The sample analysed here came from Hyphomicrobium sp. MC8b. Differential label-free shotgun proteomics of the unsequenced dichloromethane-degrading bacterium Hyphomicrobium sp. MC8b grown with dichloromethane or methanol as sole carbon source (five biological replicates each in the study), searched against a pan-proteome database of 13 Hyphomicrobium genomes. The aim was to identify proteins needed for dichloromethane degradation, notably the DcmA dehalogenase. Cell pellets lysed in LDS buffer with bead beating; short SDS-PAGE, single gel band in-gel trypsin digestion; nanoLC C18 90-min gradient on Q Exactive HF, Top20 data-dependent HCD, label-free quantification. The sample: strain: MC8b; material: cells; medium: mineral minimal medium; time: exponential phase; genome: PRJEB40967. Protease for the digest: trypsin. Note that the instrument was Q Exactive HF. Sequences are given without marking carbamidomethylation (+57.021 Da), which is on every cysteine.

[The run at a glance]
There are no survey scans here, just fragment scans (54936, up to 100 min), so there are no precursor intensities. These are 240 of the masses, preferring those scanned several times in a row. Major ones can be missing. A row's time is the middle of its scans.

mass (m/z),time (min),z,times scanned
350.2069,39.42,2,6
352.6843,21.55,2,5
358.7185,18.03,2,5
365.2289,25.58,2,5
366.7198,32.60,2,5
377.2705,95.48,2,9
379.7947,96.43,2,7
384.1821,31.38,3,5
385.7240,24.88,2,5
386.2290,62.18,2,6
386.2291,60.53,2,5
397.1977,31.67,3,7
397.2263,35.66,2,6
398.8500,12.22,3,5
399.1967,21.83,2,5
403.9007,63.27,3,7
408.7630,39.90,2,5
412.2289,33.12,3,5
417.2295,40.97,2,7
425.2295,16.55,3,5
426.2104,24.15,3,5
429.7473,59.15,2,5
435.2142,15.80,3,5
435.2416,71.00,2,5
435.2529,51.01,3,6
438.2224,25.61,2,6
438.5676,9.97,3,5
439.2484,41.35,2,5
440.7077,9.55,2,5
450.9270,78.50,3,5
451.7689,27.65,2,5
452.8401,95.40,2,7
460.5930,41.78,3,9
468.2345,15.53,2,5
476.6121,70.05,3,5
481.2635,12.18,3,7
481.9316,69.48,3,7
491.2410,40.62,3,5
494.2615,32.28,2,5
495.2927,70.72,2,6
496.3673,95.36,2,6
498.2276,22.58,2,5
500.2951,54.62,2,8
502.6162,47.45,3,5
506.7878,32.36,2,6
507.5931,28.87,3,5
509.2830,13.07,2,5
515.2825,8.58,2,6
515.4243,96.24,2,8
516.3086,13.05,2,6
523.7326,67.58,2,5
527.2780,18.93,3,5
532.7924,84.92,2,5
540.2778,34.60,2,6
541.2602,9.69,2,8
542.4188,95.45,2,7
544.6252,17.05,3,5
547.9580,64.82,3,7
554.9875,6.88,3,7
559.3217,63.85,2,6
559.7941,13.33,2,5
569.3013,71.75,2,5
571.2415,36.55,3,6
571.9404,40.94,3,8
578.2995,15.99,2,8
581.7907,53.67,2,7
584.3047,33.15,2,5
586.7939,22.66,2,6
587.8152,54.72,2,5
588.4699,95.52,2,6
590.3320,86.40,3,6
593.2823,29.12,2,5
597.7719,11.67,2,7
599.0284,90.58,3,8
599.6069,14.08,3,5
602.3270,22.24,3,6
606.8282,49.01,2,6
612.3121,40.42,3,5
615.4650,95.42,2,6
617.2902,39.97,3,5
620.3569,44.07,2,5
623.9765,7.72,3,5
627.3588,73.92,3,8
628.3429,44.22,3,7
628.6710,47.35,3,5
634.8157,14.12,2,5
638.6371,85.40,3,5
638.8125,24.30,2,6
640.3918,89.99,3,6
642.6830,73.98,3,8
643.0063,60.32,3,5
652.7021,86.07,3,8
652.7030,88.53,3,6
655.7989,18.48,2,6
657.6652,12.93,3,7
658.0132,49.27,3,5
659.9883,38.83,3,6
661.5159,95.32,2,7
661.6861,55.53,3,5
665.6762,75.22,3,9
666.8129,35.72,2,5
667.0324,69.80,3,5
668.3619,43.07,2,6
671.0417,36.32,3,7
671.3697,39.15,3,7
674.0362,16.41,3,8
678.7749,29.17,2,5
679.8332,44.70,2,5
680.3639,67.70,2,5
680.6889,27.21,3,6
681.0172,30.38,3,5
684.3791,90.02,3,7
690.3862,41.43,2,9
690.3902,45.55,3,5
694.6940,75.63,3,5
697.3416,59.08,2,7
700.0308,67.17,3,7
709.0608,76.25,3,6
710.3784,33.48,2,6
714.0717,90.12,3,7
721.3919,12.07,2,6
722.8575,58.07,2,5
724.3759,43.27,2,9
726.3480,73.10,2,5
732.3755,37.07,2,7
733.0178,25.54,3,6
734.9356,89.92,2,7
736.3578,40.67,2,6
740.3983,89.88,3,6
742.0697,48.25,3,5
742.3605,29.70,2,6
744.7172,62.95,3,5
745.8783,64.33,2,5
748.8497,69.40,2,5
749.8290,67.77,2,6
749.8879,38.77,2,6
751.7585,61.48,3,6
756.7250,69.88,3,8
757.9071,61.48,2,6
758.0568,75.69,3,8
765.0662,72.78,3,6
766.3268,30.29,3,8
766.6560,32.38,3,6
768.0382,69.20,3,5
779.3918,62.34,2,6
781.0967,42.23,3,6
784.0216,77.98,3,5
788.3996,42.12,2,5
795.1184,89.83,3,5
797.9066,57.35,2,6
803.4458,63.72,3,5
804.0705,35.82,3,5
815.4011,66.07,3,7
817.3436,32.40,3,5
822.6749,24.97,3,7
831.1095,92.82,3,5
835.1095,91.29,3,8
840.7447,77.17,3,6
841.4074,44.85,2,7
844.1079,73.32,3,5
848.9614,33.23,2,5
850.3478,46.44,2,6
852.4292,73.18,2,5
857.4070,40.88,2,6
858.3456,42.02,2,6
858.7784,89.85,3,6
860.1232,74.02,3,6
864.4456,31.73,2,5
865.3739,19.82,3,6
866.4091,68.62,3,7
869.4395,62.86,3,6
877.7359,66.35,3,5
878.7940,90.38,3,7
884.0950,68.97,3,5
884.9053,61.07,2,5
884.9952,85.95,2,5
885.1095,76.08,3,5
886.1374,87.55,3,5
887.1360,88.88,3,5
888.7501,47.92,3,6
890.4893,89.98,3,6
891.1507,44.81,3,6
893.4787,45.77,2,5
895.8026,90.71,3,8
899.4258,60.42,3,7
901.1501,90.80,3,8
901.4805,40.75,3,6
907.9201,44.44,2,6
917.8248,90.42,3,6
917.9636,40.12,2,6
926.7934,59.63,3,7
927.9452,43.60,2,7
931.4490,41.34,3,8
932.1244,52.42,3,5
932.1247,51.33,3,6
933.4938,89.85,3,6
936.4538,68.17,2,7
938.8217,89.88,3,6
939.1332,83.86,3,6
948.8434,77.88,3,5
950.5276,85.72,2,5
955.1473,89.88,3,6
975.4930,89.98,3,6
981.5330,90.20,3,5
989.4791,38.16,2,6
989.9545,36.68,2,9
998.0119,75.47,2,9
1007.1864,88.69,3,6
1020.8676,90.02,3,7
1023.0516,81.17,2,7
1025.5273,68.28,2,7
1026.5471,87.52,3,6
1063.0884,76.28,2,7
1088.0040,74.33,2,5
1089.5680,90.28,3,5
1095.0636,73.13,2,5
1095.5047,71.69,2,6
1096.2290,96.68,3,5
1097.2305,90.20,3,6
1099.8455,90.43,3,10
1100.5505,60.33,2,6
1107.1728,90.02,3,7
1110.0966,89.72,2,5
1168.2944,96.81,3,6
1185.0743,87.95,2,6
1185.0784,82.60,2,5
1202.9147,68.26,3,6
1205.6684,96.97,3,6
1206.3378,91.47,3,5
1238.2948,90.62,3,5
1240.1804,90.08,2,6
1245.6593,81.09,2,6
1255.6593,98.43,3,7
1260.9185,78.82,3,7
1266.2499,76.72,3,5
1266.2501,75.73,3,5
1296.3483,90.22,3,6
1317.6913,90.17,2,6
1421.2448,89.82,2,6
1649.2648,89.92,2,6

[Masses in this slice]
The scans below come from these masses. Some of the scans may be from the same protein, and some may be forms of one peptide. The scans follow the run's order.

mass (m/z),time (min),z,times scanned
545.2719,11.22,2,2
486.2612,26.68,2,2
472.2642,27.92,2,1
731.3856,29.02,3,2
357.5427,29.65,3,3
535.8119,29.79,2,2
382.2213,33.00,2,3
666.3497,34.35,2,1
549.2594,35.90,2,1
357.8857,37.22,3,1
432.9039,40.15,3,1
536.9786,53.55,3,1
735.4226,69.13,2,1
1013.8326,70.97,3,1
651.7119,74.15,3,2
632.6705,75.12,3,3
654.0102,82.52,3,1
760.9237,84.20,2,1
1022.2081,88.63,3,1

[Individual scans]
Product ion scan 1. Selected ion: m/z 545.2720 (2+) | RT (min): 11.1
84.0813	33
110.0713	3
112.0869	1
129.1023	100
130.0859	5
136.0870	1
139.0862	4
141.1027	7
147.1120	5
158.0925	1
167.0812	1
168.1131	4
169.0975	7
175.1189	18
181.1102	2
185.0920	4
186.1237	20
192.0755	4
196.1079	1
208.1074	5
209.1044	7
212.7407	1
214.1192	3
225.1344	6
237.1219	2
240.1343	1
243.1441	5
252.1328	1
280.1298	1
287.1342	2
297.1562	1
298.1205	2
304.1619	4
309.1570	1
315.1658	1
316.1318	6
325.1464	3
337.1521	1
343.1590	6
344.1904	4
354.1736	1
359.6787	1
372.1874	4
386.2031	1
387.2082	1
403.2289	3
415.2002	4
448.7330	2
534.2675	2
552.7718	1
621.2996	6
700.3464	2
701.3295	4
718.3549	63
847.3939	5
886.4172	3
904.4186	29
Fragment ions:
84.0813: immonium K-NH3
112.0869: immonium R-NH3
158.0925: y(1)-NH3
167.0812: internal PS-H2O
168.1131: b(2)-H2O
169.0975: b(2)-NH3
175.1189: y(1)
185.0920: internal PS
186.1237: b(2)
225.1344: b(3)-H2O
243.1441: b(3)
287.1342: y(2)-NH3
297.1562: internal KGE-H2O
298.1205: internal PSM-H2O
304.1619: y(2)
315.1658: internal KGE
316.1318: internal PSM
344.1904: a(4)
354.1736: b(4)-H2O
359.6787: y(6)²⁺
372.1874: b(4)
386.2031: y(3)-NH3
403.2289: y(3)
415.2002: y(7)-H2O²⁺
534.2675: y(4)
621.2996: y(5)
700.3464: y(6)-H2O
701.3295: y(6)-NH3
718.3549: y(6)
847.3939: y(7)
886.4172: y(8)-H2O
904.4186: y(8)
Call: GKGEPSMVER
Match confidence: almost certain, 99%
From: Helicase HerA-like C-terminal domain-containing protein (SAMN04488557_0730, A0A1I7MY10, Hyphomicrobium facile)

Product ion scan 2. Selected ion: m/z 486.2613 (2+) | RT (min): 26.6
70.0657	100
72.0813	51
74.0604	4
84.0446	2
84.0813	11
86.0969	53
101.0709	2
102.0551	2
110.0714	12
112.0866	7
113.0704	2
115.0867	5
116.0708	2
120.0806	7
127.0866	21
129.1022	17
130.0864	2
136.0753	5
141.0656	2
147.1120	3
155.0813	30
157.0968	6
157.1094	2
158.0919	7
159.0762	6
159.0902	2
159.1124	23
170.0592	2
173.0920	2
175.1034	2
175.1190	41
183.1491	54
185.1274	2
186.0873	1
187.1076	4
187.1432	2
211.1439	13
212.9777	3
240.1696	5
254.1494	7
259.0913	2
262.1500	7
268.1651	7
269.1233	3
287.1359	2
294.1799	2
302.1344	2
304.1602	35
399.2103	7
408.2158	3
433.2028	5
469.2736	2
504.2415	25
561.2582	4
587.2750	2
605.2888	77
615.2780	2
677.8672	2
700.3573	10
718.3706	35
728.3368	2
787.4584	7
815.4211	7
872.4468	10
Fragment ions:
70.0657: immonium P
72.0813: immonium V
74.0604: immonium T
84.0446: immonium E-H2O
86.0969: immonium L/I
102.0551: immonium E
112.0866: immonium R-NH3
127.0866: internal GP-CO
129.1022: a(2)
155.0813: internal GP
157.0968: b(2)
157.1094: y(1)-H2O
158.0919: y(1)-NH3
173.0920: internal TA
175.1190: y(1)
183.1491: internal PI-CO
211.1439: internal PI
254.1494: b(3)
259.0913: internal EE
268.1651: internal GPI
287.1359: y(2)-NH3
302.1344: internal TAE
304.1602: y(2)
399.2103: y(7)-H2O²⁺
408.2158: y(7)²⁺
433.2028: y(3)
504.2415: y(4)
587.2750: y(5)-H2O
605.2888: y(5)
700.3573: y(6)-H2O
718.3706: y(6)
815.4211: y(7)
872.4468: y(8)
Call: VGPITAEER
Match confidence: almost certain, 99%
From: a variant or close relative of Helicase HerA-like C-terminal domain-containing protein (SAMN04488557_0730, A0A1I7MY10, Hyphomicrobium facile)

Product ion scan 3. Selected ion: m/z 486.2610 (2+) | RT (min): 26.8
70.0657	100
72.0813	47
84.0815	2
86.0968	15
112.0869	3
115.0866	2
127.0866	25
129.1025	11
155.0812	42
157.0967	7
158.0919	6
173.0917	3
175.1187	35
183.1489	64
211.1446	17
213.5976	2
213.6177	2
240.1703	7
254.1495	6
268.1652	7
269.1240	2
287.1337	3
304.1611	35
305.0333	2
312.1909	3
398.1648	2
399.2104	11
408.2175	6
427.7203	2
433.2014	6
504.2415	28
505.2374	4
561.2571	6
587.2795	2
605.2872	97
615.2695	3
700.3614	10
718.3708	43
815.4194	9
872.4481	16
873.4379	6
Same precursor as scan 2 and at about the same time. Shared peaks include that scan's y(2), y(3), y(4), y(5), y(6), y(7), y(7)²⁺ and y(8).
Fragment ions:
70.0657: immonium P
72.0813: immonium V
86.0968: immonium L/I
112.0869: immonium R-NH3
127.0866: internal GP-CO
129.1025: a(2)
155.0812: internal GP
157.0967: b(2)
158.0919: y(1)-NH3
173.0917: internal TA
175.1187: y(1)
183.1489: internal PI-CO
211.1446: internal PI
254.1495: b(3)
268.1652: internal GPI
287.1337: y(2)-NH3
304.1611: y(2)
312.1909: internal PIT
399.2104: y(7)-H2O²⁺
408.2175: y(7)²⁺
427.7203: y(8)-H2O²⁺
433.2014: y(3)
504.2415: y(4)
587.2795: y(5)-H2O
605.2872: y(5)
700.3614: y(6)-H2O
718.3708: y(6)
815.4194: y(7)
872.4481: y(8)
Call: VGPITAEER
Match confidence: almost certain, 99%
From: a variant or close relative of Helicase HerA-like C-terminal domain-containing protein (SAMN04488557_0730, A0A1I7MY10, Hyphomicrobium facile)

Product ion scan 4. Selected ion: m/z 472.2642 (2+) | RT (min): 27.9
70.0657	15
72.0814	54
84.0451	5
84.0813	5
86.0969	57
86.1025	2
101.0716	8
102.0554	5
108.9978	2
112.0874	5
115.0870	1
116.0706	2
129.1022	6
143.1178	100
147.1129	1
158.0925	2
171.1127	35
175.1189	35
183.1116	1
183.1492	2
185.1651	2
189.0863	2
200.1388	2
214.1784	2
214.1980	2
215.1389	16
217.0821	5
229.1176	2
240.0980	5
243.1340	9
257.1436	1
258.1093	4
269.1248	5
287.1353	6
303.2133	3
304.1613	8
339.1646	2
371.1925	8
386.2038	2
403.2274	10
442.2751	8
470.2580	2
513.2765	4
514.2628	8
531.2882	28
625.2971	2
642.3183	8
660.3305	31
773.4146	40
Fragment ions:
72.0814: immonium V
84.0451: immonium E-H2O
86.0969: immonium L/I
101.0716: immonium Q
102.0554: immonium E
112.0874: immonium R-NH3
143.1178: a(2)
158.0925: y(1)-NH3
171.1127: b(2)
175.1189: y(1)
215.1389: internal LE-CO
229.1176: internal VE
240.0980: internal EQ-H2O
243.1340: internal LE
257.1436: y(4)-H2O²⁺
258.1093: internal EQ
287.1353: y(2)-NH3
304.1613: y(2)
371.1925: internal LEQ
386.2038: y(3)-NH3
403.2274: y(3)
470.2580: internal VLEQ
513.2765: y(4)-H2O
514.2628: y(4)-NH3
531.2882: y(4)
642.3183: y(5)-H2O
660.3305: y(5)
773.4146: y(6)
Call: AVLEQVER
Match confidence: highly likely, 95%
From: a variant or close relative of Helicase HerA-like C-terminal domain-containing protein (SAMN04488557_0730, A0A1I7MY10, Hyphomicrobium facile)

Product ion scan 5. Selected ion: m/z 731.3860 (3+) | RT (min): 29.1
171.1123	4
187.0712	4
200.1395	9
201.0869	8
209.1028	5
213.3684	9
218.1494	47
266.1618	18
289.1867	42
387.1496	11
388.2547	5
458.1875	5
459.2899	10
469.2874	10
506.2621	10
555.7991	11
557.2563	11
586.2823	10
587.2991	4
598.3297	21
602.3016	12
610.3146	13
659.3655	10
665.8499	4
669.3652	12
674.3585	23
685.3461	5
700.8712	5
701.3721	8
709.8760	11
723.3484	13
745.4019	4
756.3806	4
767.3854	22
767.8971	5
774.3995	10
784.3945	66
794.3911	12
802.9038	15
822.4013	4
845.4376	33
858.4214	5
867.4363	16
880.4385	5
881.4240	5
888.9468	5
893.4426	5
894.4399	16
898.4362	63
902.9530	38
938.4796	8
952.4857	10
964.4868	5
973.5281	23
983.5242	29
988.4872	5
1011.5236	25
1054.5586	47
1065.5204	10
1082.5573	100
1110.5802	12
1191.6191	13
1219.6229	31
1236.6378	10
Fragment ions: none
Call: not identified

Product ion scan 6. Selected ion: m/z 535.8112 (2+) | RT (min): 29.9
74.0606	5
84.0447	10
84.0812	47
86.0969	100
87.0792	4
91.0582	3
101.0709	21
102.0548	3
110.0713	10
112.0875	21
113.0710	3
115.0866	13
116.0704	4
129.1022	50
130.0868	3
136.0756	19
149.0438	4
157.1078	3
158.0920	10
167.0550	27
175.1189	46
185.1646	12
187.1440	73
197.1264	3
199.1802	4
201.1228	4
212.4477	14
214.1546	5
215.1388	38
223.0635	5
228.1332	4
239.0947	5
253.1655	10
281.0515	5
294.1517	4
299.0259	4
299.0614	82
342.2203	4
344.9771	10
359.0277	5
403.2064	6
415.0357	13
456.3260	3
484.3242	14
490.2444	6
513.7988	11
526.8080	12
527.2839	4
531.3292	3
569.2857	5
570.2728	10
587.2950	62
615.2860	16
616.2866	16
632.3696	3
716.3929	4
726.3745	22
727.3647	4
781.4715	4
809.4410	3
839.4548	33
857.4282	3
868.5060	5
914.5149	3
Fragment ions:
74.0606: a(1)
86.0969: immonium L/I
112.0875: immonium R-NH3
157.1078: y(1)-H2O
158.0920: y(1)-NH3
175.1189: y(1)
187.1440: a(2)
197.1264: b(2)-H2O
215.1388: b(2)
294.1517: y(5)²⁺
456.3260: a(4)
484.3242: b(4)
490.2444: y(4)
526.8080: p-H2O²⁺
569.2857: y(5)-H2O
570.2728: y(5)-NH3
587.2950: y(5)
726.3745: y(6)-NH3
839.4548: y(7)-NH3
Call: TLIRPPMSR
Match confidence: highly likely, 95%
From: Helicase HerA-like C-terminal domain-containing protein (SAMN04488557_0730, A0A1I7MY10, Hyphomicrobium facile)

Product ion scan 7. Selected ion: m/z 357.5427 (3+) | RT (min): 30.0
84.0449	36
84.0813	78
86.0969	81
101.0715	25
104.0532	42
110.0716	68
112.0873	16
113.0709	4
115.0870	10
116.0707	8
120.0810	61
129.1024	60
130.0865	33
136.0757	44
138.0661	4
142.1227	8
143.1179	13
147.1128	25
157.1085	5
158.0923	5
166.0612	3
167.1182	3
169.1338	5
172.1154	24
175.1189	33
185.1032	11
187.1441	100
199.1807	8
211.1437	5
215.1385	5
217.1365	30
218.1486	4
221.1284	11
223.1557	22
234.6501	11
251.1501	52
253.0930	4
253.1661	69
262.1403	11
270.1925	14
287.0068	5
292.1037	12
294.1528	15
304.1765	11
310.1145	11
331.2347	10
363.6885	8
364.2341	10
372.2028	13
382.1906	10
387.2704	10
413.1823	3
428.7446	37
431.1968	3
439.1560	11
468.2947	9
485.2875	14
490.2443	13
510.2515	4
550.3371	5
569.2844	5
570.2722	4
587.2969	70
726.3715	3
The same neutral mass as scan 6, at another charge and at about the same time. Shared peaks include that scan's b(2), y(1), y(4), y(5) and y(5)²⁺.
Fragment ions:
86.0969: immonium L/I
104.0532: immonium M
112.0873: immonium R-NH3
157.1085: y(1)-H2O
158.0923: y(1)-NH3
175.1189: y(1)
187.1441: a(2)
215.1385: b(2)
294.1528: y(5)²⁺
363.6885: y(6)-NH3²⁺
372.2028: y(6)²⁺
413.1823: internal PPMS
428.7446: y(7)²⁺
485.2875: y(8)²⁺
490.2443: y(4)
569.2844: y(5)-H2O
570.2722: y(5)-NH3
587.2969: y(5)
726.3715: y(6)-NH3
Call: TLIRPPMSR
Match confidence: almost certain, 99%
From: Helicase HerA-like C-terminal domain-containing protein (SAMN04488557_0730, A0A1I7MY10, Hyphomicrobium facile)

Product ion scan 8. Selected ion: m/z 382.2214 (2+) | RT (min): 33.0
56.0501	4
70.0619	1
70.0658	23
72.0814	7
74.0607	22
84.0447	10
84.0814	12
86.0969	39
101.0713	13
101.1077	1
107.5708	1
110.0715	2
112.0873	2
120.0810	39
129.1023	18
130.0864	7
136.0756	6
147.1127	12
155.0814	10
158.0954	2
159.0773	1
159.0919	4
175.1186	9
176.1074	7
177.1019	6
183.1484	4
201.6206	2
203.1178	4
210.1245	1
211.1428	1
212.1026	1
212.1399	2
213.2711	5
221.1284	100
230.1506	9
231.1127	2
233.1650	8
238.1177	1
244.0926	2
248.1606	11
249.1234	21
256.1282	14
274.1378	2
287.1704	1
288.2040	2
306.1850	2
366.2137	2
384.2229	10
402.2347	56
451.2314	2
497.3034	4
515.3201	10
Fragment ions:
70.0658: immonium P
74.0607: a(1)
84.0814: immonium K-NH3
86.0969: immonium L/I
101.1077: immonium K
120.0810: immonium F
129.1023: y(1)-H2O
130.0864: y(1)-NH3
147.1127: y(1)
155.0814: internal PG
159.0773: internal GT
183.1484: internal IP-CO
201.6206: y(4)²⁺
211.1428: internal IP
221.1284: a(2)
230.1506: y(2)-H2O
231.1127: b(2)-H2O
238.1177: internal PGT-H2O
248.1606: y(2)
249.1234: b(2)
256.1282: internal PGT
287.1704: y(3)-H2O
384.2229: y(4)-H2O
402.2347: y(4)
497.3034: y(5)-H2O
515.3201: y(5)
Call: TFIPGTK
Match confidence: more likely than not, 80%
From: Cytochrome c (SAMN04488557_0468, A0A1I7MVK1, Hyphomicrobium facile), if the peptide is right

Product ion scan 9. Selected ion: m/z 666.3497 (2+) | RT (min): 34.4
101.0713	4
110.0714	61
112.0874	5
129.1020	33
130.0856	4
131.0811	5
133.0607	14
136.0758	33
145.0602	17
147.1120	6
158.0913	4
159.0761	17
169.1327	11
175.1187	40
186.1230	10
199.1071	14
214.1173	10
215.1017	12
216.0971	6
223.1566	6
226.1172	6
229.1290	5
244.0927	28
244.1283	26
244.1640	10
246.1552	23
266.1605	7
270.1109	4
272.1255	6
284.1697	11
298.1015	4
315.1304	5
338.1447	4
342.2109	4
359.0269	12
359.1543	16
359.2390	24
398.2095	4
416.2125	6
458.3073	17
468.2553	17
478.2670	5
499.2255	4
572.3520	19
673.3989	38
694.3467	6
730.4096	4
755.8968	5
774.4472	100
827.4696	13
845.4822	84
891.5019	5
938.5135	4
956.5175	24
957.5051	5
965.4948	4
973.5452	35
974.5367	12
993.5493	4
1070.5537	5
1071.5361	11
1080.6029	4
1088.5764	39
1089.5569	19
Fragment ions: none
Call: unidentified

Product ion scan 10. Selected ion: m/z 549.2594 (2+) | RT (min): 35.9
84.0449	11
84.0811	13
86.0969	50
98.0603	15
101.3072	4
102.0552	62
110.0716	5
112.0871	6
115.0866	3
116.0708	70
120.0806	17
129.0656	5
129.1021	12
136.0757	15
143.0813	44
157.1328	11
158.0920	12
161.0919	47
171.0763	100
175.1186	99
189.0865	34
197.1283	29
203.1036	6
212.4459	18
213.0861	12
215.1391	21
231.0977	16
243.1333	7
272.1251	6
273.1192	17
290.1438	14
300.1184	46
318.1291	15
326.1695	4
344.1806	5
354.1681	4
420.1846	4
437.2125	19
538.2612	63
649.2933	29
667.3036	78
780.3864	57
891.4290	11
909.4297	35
Fragment ions:
84.0449: immonium E-H2O
86.0969: immonium L/I
102.0552: immonium E
112.0871: immonium R-NH3
120.0806: immonium F
158.0920: y(1)-NH3
161.0919: a(2)
171.0763: b(2)-H2O
175.1186: y(1)
189.0865: b(2)
203.1036: internal TE-CO
213.0861: internal TE-H2O
215.1391: internal EI-CO
231.0977: internal TE
243.1333: internal EI
273.1192: y(2)-NH3
290.1438: y(2)
300.1184: b(3)-H2O
318.1291: b(3)
326.1695: internal TEI-H2O
344.1806: internal TEI
420.1846: y(3)-NH3
437.2125: y(3)
538.2612: y(4)
649.2933: y(5)-H2O
667.3036: y(5)
780.3864: y(6)
909.4297: y(7)
Call: STEIETFDR
Match confidence: almost certain, 99%
From: Small-conductance mechanosensitive channel (SAMN04488557_2158, A0A1I7NH19, Hyphomicrobium facile)

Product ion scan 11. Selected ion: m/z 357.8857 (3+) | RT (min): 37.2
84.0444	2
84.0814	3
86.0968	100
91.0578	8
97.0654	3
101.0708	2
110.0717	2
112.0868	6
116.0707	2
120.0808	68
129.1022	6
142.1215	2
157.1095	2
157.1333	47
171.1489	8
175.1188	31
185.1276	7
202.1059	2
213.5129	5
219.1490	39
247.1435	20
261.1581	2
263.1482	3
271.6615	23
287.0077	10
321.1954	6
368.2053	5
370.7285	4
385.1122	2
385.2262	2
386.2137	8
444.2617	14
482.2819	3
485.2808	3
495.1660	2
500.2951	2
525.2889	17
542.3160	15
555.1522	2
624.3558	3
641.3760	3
Fragment ions:
86.0968: immonium L/I
112.0868: immonium R-NH3
120.0808: immonium F
157.1095: y(1)-H2O
157.1333: a(2)
175.1188: y(1)
185.1276: b(2)
219.1490: internal FV-CO
247.1435: internal FV
261.1581: internal LF
263.1482: y(4)-NH3²⁺
271.6615: y(4)²⁺
321.1954: y(5)²⁺
368.2053: internal PNR
370.7285: y(6)²⁺
444.2617: y(7)²⁺
525.2889: y(4)-NH3
542.3160: y(4)
624.3558: y(5)-NH3
641.3760: y(5)
Call: ALFVVPNRR
Match confidence: almost certain, 99%
From: Methyltransferase domain-containing protein (SAMN04488557_2757, A0A1I7NQ77, Hyphomicrobium facile)

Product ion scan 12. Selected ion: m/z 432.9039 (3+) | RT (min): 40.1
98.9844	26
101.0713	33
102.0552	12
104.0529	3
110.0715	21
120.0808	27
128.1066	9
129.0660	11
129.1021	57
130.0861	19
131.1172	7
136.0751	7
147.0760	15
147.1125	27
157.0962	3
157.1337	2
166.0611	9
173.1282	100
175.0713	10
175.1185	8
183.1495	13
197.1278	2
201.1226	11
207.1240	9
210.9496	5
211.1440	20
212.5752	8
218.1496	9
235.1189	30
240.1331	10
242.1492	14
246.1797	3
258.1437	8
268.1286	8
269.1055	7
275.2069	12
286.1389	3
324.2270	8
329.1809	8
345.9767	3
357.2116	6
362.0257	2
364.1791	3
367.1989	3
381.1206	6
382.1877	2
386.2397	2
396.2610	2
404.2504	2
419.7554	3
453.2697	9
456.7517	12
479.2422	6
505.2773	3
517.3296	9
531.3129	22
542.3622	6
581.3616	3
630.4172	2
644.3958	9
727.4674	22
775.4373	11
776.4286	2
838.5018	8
Fragment ions:
104.0529: immonium M
110.0715: immonium H
129.1021: y(1)-H2O
130.0861: y(1)-NH3
147.0760: a(2)
147.1125: y(1)
175.0713: b(2)
246.1797: y(2)
268.1286: internal PST-H2O
286.1389: internal PST
367.1989: b(4)-H2O
382.1877: internal HML
456.7517: y(8)²⁺
479.2422: internal LPHM
505.2773: y(9)²⁺
531.3129: y(5)
644.3958: y(6)
775.4373: y(7)
Call: SSLPHMLPSTVK
Match confidence: almost certain, 99%

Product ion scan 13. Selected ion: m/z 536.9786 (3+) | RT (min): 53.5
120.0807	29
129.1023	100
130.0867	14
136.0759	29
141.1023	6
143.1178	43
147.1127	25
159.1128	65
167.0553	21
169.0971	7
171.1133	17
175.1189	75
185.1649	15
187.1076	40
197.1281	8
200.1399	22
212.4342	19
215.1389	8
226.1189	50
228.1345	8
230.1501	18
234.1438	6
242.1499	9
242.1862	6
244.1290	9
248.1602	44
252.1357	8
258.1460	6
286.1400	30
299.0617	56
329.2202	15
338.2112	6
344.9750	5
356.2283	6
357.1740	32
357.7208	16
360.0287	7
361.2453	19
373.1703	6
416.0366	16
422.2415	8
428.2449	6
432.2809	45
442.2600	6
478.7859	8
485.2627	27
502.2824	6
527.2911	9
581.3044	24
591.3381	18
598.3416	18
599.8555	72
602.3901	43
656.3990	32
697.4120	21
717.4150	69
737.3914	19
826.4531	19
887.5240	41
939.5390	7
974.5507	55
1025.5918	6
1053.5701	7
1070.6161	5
Fragment ions: none
Call: not identified

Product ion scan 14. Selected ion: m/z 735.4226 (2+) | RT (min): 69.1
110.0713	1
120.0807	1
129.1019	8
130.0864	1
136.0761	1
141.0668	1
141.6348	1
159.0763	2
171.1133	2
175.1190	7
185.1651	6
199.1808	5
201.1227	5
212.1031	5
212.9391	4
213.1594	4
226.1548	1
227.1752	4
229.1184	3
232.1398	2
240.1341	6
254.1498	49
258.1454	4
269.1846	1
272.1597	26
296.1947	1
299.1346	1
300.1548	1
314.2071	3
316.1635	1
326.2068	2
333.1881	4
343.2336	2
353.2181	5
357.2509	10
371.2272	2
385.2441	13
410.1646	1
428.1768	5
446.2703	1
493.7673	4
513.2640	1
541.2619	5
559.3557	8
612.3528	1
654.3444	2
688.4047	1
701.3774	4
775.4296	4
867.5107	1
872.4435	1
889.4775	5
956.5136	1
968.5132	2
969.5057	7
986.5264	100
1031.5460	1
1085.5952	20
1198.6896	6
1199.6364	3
Fragment ions:
141.0668: b(2)-H2O
159.0763: b(2)
175.1190: y(1)
185.1651: internal IV-CO
199.1808: internal LI-CO
201.1227: internal SL
212.1031: internal PN
213.1594: internal IV
227.1752: internal LI
232.1398: y(2)
254.1498: b(3)-H2O
272.1597: b(3)
296.1947: internal SLI-H2O
299.1346: internal PNS
314.2071: internal SLI
316.1635: y(3)-NH3
333.1881: y(3)
357.2509: a(4)
385.2441: b(4)
428.1768: internal PNSE
446.2703: y(4)
493.7673: y(9)²⁺
541.2619: internal PNSEL
559.3557: y(5)
654.3444: internal PNSELI
688.4047: y(6)
775.4296: y(7)
872.4435: y(8)-NH3
889.4775: y(8)
968.5132: y(9)-H2O
969.5057: y(9)-NH3
986.5264: y(9)
1085.5952: y(10)
1198.6896: y(11)
Call: ASLIVPNSELITGR
Match confidence: almost certain, 99%
From: Small-conductance mechanosensitive channel (SAMN04488557_2158, A0A1I7NH19, Hyphomicrobium facile)

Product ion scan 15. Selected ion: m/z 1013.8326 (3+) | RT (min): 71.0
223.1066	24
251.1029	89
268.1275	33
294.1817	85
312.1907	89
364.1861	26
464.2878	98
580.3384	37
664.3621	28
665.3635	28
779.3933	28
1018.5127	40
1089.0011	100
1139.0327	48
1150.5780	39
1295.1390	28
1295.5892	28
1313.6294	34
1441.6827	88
Fragment ions: none
Call: unassigned
A peptide near this m/z would explain some peaks: SLYSPTLVTFEDDKGAYDQKDAEGFIK (3+), giving b(3) 364.1861, y(4) 464.2878, y(6) 664.3621, y(7) 779.3933, y(10) 1150.5780, y(11) 1313.6294

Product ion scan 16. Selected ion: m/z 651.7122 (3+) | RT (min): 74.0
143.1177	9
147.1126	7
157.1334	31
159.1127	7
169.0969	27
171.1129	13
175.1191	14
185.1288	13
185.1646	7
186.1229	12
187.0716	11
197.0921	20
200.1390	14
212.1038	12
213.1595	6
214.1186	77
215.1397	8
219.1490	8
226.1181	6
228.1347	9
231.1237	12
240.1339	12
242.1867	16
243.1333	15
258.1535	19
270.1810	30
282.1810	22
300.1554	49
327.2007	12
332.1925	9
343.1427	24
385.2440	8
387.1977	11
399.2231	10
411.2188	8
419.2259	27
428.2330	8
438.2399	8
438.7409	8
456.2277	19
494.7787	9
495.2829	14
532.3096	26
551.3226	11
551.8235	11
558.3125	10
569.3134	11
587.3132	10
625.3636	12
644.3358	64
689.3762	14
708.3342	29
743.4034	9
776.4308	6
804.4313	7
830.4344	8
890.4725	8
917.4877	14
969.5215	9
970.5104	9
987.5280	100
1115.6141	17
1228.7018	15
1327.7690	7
Fragment ions:
147.1126: y(1)
186.1229: a(2)
197.0921: b(2)-NH3
214.1186: b(2)
270.1810: internal GIV
300.1554: internal LEG
327.2007: b(3)
332.1925: y(3)
399.2231: internal EGIV
558.3125: y(10)²⁺
776.4308: y(7)
890.4725: y(8)
987.5280: y(9)
1115.6141: y(10)
1228.7018: y(11)
1327.7690: y(12)
Call: VNLEGIVLKPNM(ox)IIAGQK
Match confidence: almost certain, 99%

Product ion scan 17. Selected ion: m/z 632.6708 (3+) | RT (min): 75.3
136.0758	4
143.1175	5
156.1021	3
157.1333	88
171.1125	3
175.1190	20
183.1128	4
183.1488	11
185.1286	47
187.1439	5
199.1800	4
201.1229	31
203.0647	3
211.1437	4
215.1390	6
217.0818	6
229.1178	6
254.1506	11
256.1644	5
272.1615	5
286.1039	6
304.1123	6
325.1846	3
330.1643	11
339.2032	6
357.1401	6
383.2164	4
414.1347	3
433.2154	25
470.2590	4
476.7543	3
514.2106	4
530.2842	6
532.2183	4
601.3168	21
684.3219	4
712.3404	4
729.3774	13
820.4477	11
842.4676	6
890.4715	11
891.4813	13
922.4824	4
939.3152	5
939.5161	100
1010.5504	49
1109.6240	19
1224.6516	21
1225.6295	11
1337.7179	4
Fragment ions: none
Call: not identified

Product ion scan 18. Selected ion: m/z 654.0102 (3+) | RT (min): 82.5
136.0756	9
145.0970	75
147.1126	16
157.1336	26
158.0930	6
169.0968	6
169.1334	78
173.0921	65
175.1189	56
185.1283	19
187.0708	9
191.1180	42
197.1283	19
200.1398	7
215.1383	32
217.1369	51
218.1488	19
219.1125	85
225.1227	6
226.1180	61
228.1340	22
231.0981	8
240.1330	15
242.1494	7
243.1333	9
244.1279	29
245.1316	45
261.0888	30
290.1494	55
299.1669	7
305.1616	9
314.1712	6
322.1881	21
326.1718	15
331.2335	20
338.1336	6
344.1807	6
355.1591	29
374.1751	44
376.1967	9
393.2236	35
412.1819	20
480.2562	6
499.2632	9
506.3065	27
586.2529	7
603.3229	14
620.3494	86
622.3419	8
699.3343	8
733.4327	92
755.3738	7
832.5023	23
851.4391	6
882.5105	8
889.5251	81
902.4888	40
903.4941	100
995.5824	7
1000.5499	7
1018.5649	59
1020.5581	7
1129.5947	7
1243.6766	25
Fragment ions:
157.1336: internal IA-CO
158.0930: y(1)-NH3
175.1189: y(1)
185.1283: internal IA
187.0708: internal EG
191.1180: internal AF-CO
197.1283: internal LT-H2O
200.1398: internal LN-CO
215.1383: internal LT
217.1369: a(2)
219.1125: internal AF
225.1227: internal EL-H2O
226.1180: internal PQ
228.1340: internal LN
231.0981: internal TE
243.1333: internal EL
245.1316: b(2)
261.0888: internal ME
305.1616: y(2)-NH3
322.1881: y(2)
326.1718: internal ELT-H2O
344.1807: internal ELT
355.1591: internal EPQ
374.1751: b(3)
376.1967: y(3)-NH3
393.2236: y(3)
412.1819: internal PQEG
506.3065: y(4)
603.3229: y(5)-NH3
620.3494: y(5)
622.3419: y(11)²⁺
699.3343: b(6)-H2O
733.4327: y(6)
832.5023: y(7)
889.5251: y(8)
1000.5499: y(9)-H2O
1018.5649: y(9)
1129.5947: y(10)-NH3
1243.6766: y(11)
Call: LMELTEPQEGVLNIAFR
Match confidence: almost certain, 99%
From: Helicase HerA-like C-terminal domain-containing protein (SAMN04488557_0730, A0A1I7MY10, Hyphomicrobium facile)

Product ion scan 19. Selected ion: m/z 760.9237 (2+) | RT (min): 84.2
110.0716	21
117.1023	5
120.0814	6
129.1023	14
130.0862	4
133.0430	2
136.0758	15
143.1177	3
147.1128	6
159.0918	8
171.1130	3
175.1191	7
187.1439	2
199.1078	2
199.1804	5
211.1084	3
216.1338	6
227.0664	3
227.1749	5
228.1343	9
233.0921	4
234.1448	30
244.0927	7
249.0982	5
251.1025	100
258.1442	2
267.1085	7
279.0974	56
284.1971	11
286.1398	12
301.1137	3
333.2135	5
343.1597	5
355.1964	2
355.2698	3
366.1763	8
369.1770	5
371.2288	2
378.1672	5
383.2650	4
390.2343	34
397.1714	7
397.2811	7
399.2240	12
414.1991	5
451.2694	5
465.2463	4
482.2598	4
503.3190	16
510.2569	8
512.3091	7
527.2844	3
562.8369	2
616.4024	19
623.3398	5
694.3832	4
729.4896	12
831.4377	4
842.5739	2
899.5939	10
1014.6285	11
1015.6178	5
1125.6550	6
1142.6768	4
Fragment ions:
129.1023: y(1)-H2O
130.0862: y(1)-NH3
136.0758: immonium Y
143.1177: internal GL-CO
147.1128: y(1)
171.1130: internal GL
199.1804: internal LI-CO
216.1338: y(2)-H2O
227.1749: internal LI
228.1343: internal VQ
234.1448: y(2)
244.0927: internal QD
251.1025: a(2)
279.0974: b(2)
284.1971: internal GLI
286.1398: internal DGL
301.1137: internal QDG
333.2135: y(3)
343.1597: internal VQD
378.1672: b(3)
383.2650: internal LIGV
390.2343: y(4)
397.2811: internal GLIL
399.2240: internal DGLI
414.1991: internal QDGL
503.3190: y(5)
562.8369: y(11)-H2O²⁺
616.4024: y(6)
729.4896: y(7)
842.5739: y(8)
899.5939: y(9)
1014.6285: y(10)
1125.6550: y(11)-NH3
1142.6768: y(11)
Call: DYVQDGLILIGVSK at M+1
Match confidence: almost certain, 99%
From: Helicase HerA-like C-terminal domain-containing protein (SAMN04488557_0730, A0A1I7MY10, Hyphomicrobium facile)

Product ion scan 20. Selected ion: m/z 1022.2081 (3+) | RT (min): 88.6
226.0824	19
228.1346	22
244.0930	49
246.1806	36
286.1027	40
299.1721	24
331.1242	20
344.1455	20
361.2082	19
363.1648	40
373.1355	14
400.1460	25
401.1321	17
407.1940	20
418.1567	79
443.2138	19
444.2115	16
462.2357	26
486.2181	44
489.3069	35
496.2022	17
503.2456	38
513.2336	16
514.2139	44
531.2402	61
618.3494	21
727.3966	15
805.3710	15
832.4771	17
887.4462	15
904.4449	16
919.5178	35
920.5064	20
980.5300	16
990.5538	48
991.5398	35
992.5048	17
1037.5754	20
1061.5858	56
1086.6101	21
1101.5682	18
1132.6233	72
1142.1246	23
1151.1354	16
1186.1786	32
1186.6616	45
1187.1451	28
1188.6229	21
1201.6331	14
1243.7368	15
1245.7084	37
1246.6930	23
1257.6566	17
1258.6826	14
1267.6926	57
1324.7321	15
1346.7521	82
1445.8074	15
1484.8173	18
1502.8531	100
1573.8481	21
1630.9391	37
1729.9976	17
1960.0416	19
Fragment ions:
226.0824: internal EN-H2O
228.1346: internal NI
244.0930: internal EN
246.1806: y(2)
286.1027: b(3)-H2O
299.1721: internal AQV
331.1242: internal SEN
344.1455: internal IDD
361.2082: y(3)
363.1648: internal YAQ
400.1460: b(4)-H2O
401.1321: b(4)-NH3
418.1567: b(4)
443.2138: internal VIDD
444.2115: internal SENI
462.2357: internal NIYA
489.3069: y(4)
503.2456: a(5)
513.2336: b(5)-H2O
514.2139: b(5)-NH3
531.2402: b(5)
618.3494: y(5)
832.4771: y(7)
919.5178: y(8)
980.5300: y(19)²⁺
990.5538: y(9)
1061.5858: y(10)
1086.6101: y(21)²⁺
1132.6233: y(11)
1142.1246: y(22)-NH3²⁺
1245.7084: y(12)
1258.6826: y(24)-H2O²⁺
1267.6926: y(24)²⁺
1346.7521: y(13)
1445.8074: y(14)
1484.8173: y(15)-H2O
1502.8531: y(15)
1630.9391: y(16)
1729.9976: y(17)
1960.0416: y(19)
Call: SSENIYAQVIDDVKGVTLAAASTLEKDVK
Match confidence: almost certain, 99%

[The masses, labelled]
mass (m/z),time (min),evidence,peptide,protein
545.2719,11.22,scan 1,GKGEPSMVER,Helicase HerA-like C-terminal domain-containing protein (A0A1I7MY10)
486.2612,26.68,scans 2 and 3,VGPITAEER,a variant or close relative of Helicase HerA-like C-terminal domain-containing protein (A0A1I7MY10)
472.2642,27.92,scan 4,AVLEQVER,a variant or close relative of Helicase HerA-like C-terminal domain-containing protein (A0A1I7MY10)
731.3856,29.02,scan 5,not assigned,-
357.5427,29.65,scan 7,TLIRPPMSR,Helicase HerA-like C-terminal domain-containing protein (A0A1I7MY10)
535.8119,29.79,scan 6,TLIRPPMSR,Helicase HerA-like C-terminal domain-containing protein (A0A1I7MY10)
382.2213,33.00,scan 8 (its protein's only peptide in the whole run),TFIPGTK (uncertain),"Cytochrome c (A0A1I7MVK1), if the peptide is right (rests on one peptide)"
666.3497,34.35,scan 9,not assigned,-
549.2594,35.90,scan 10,STEIETFDR,Small-conductance mechanosensitive channel (A0A1I7NH19)
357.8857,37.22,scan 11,ALFVVPNRR,Methyltransferase domain-containing protein (A0A1I7NQ77)
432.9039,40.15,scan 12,SSLPHMLPSTVK,-
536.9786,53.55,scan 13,not assigned,-
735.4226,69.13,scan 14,ASLIVPNSELITGR,Small-conductance mechanosensitive channel (A0A1I7NH19)
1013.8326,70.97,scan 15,not assigned,-
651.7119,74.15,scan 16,VNLEGIVLKPNM(ox)IIAGQK,-
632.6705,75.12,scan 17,not assigned,-
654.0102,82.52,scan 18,LMELTEPQEGVLNIAFR,Helicase HerA-like C-terminal domain-containing protein (A0A1I7MY10)
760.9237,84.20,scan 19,DYVQDGLILIGVSK at M+1,Helicase HerA-like C-terminal domain-containing protein (A0A1I7MY10)
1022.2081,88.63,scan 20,SSENIYAQVIDDVKGVTLAAASTLEKDVK,-

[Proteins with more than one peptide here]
- Scans 1, 2, 3, 4, 6, 7, 18 and 19: 6 peptides of Helicase HerA-like C-terminal domain-containing protein (SAMN04488557_0730, A0A1I7MY10, Hyphomicrobium facile) or of its close relatives.
- Scans 10 and 14: 2 peptides of Small-conductance mechanosensitive channel (SAMN04488557_2158, A0A1I7NH19, Hyphomicrobium facile). These scans cover residues 745-767 of its 874 residues.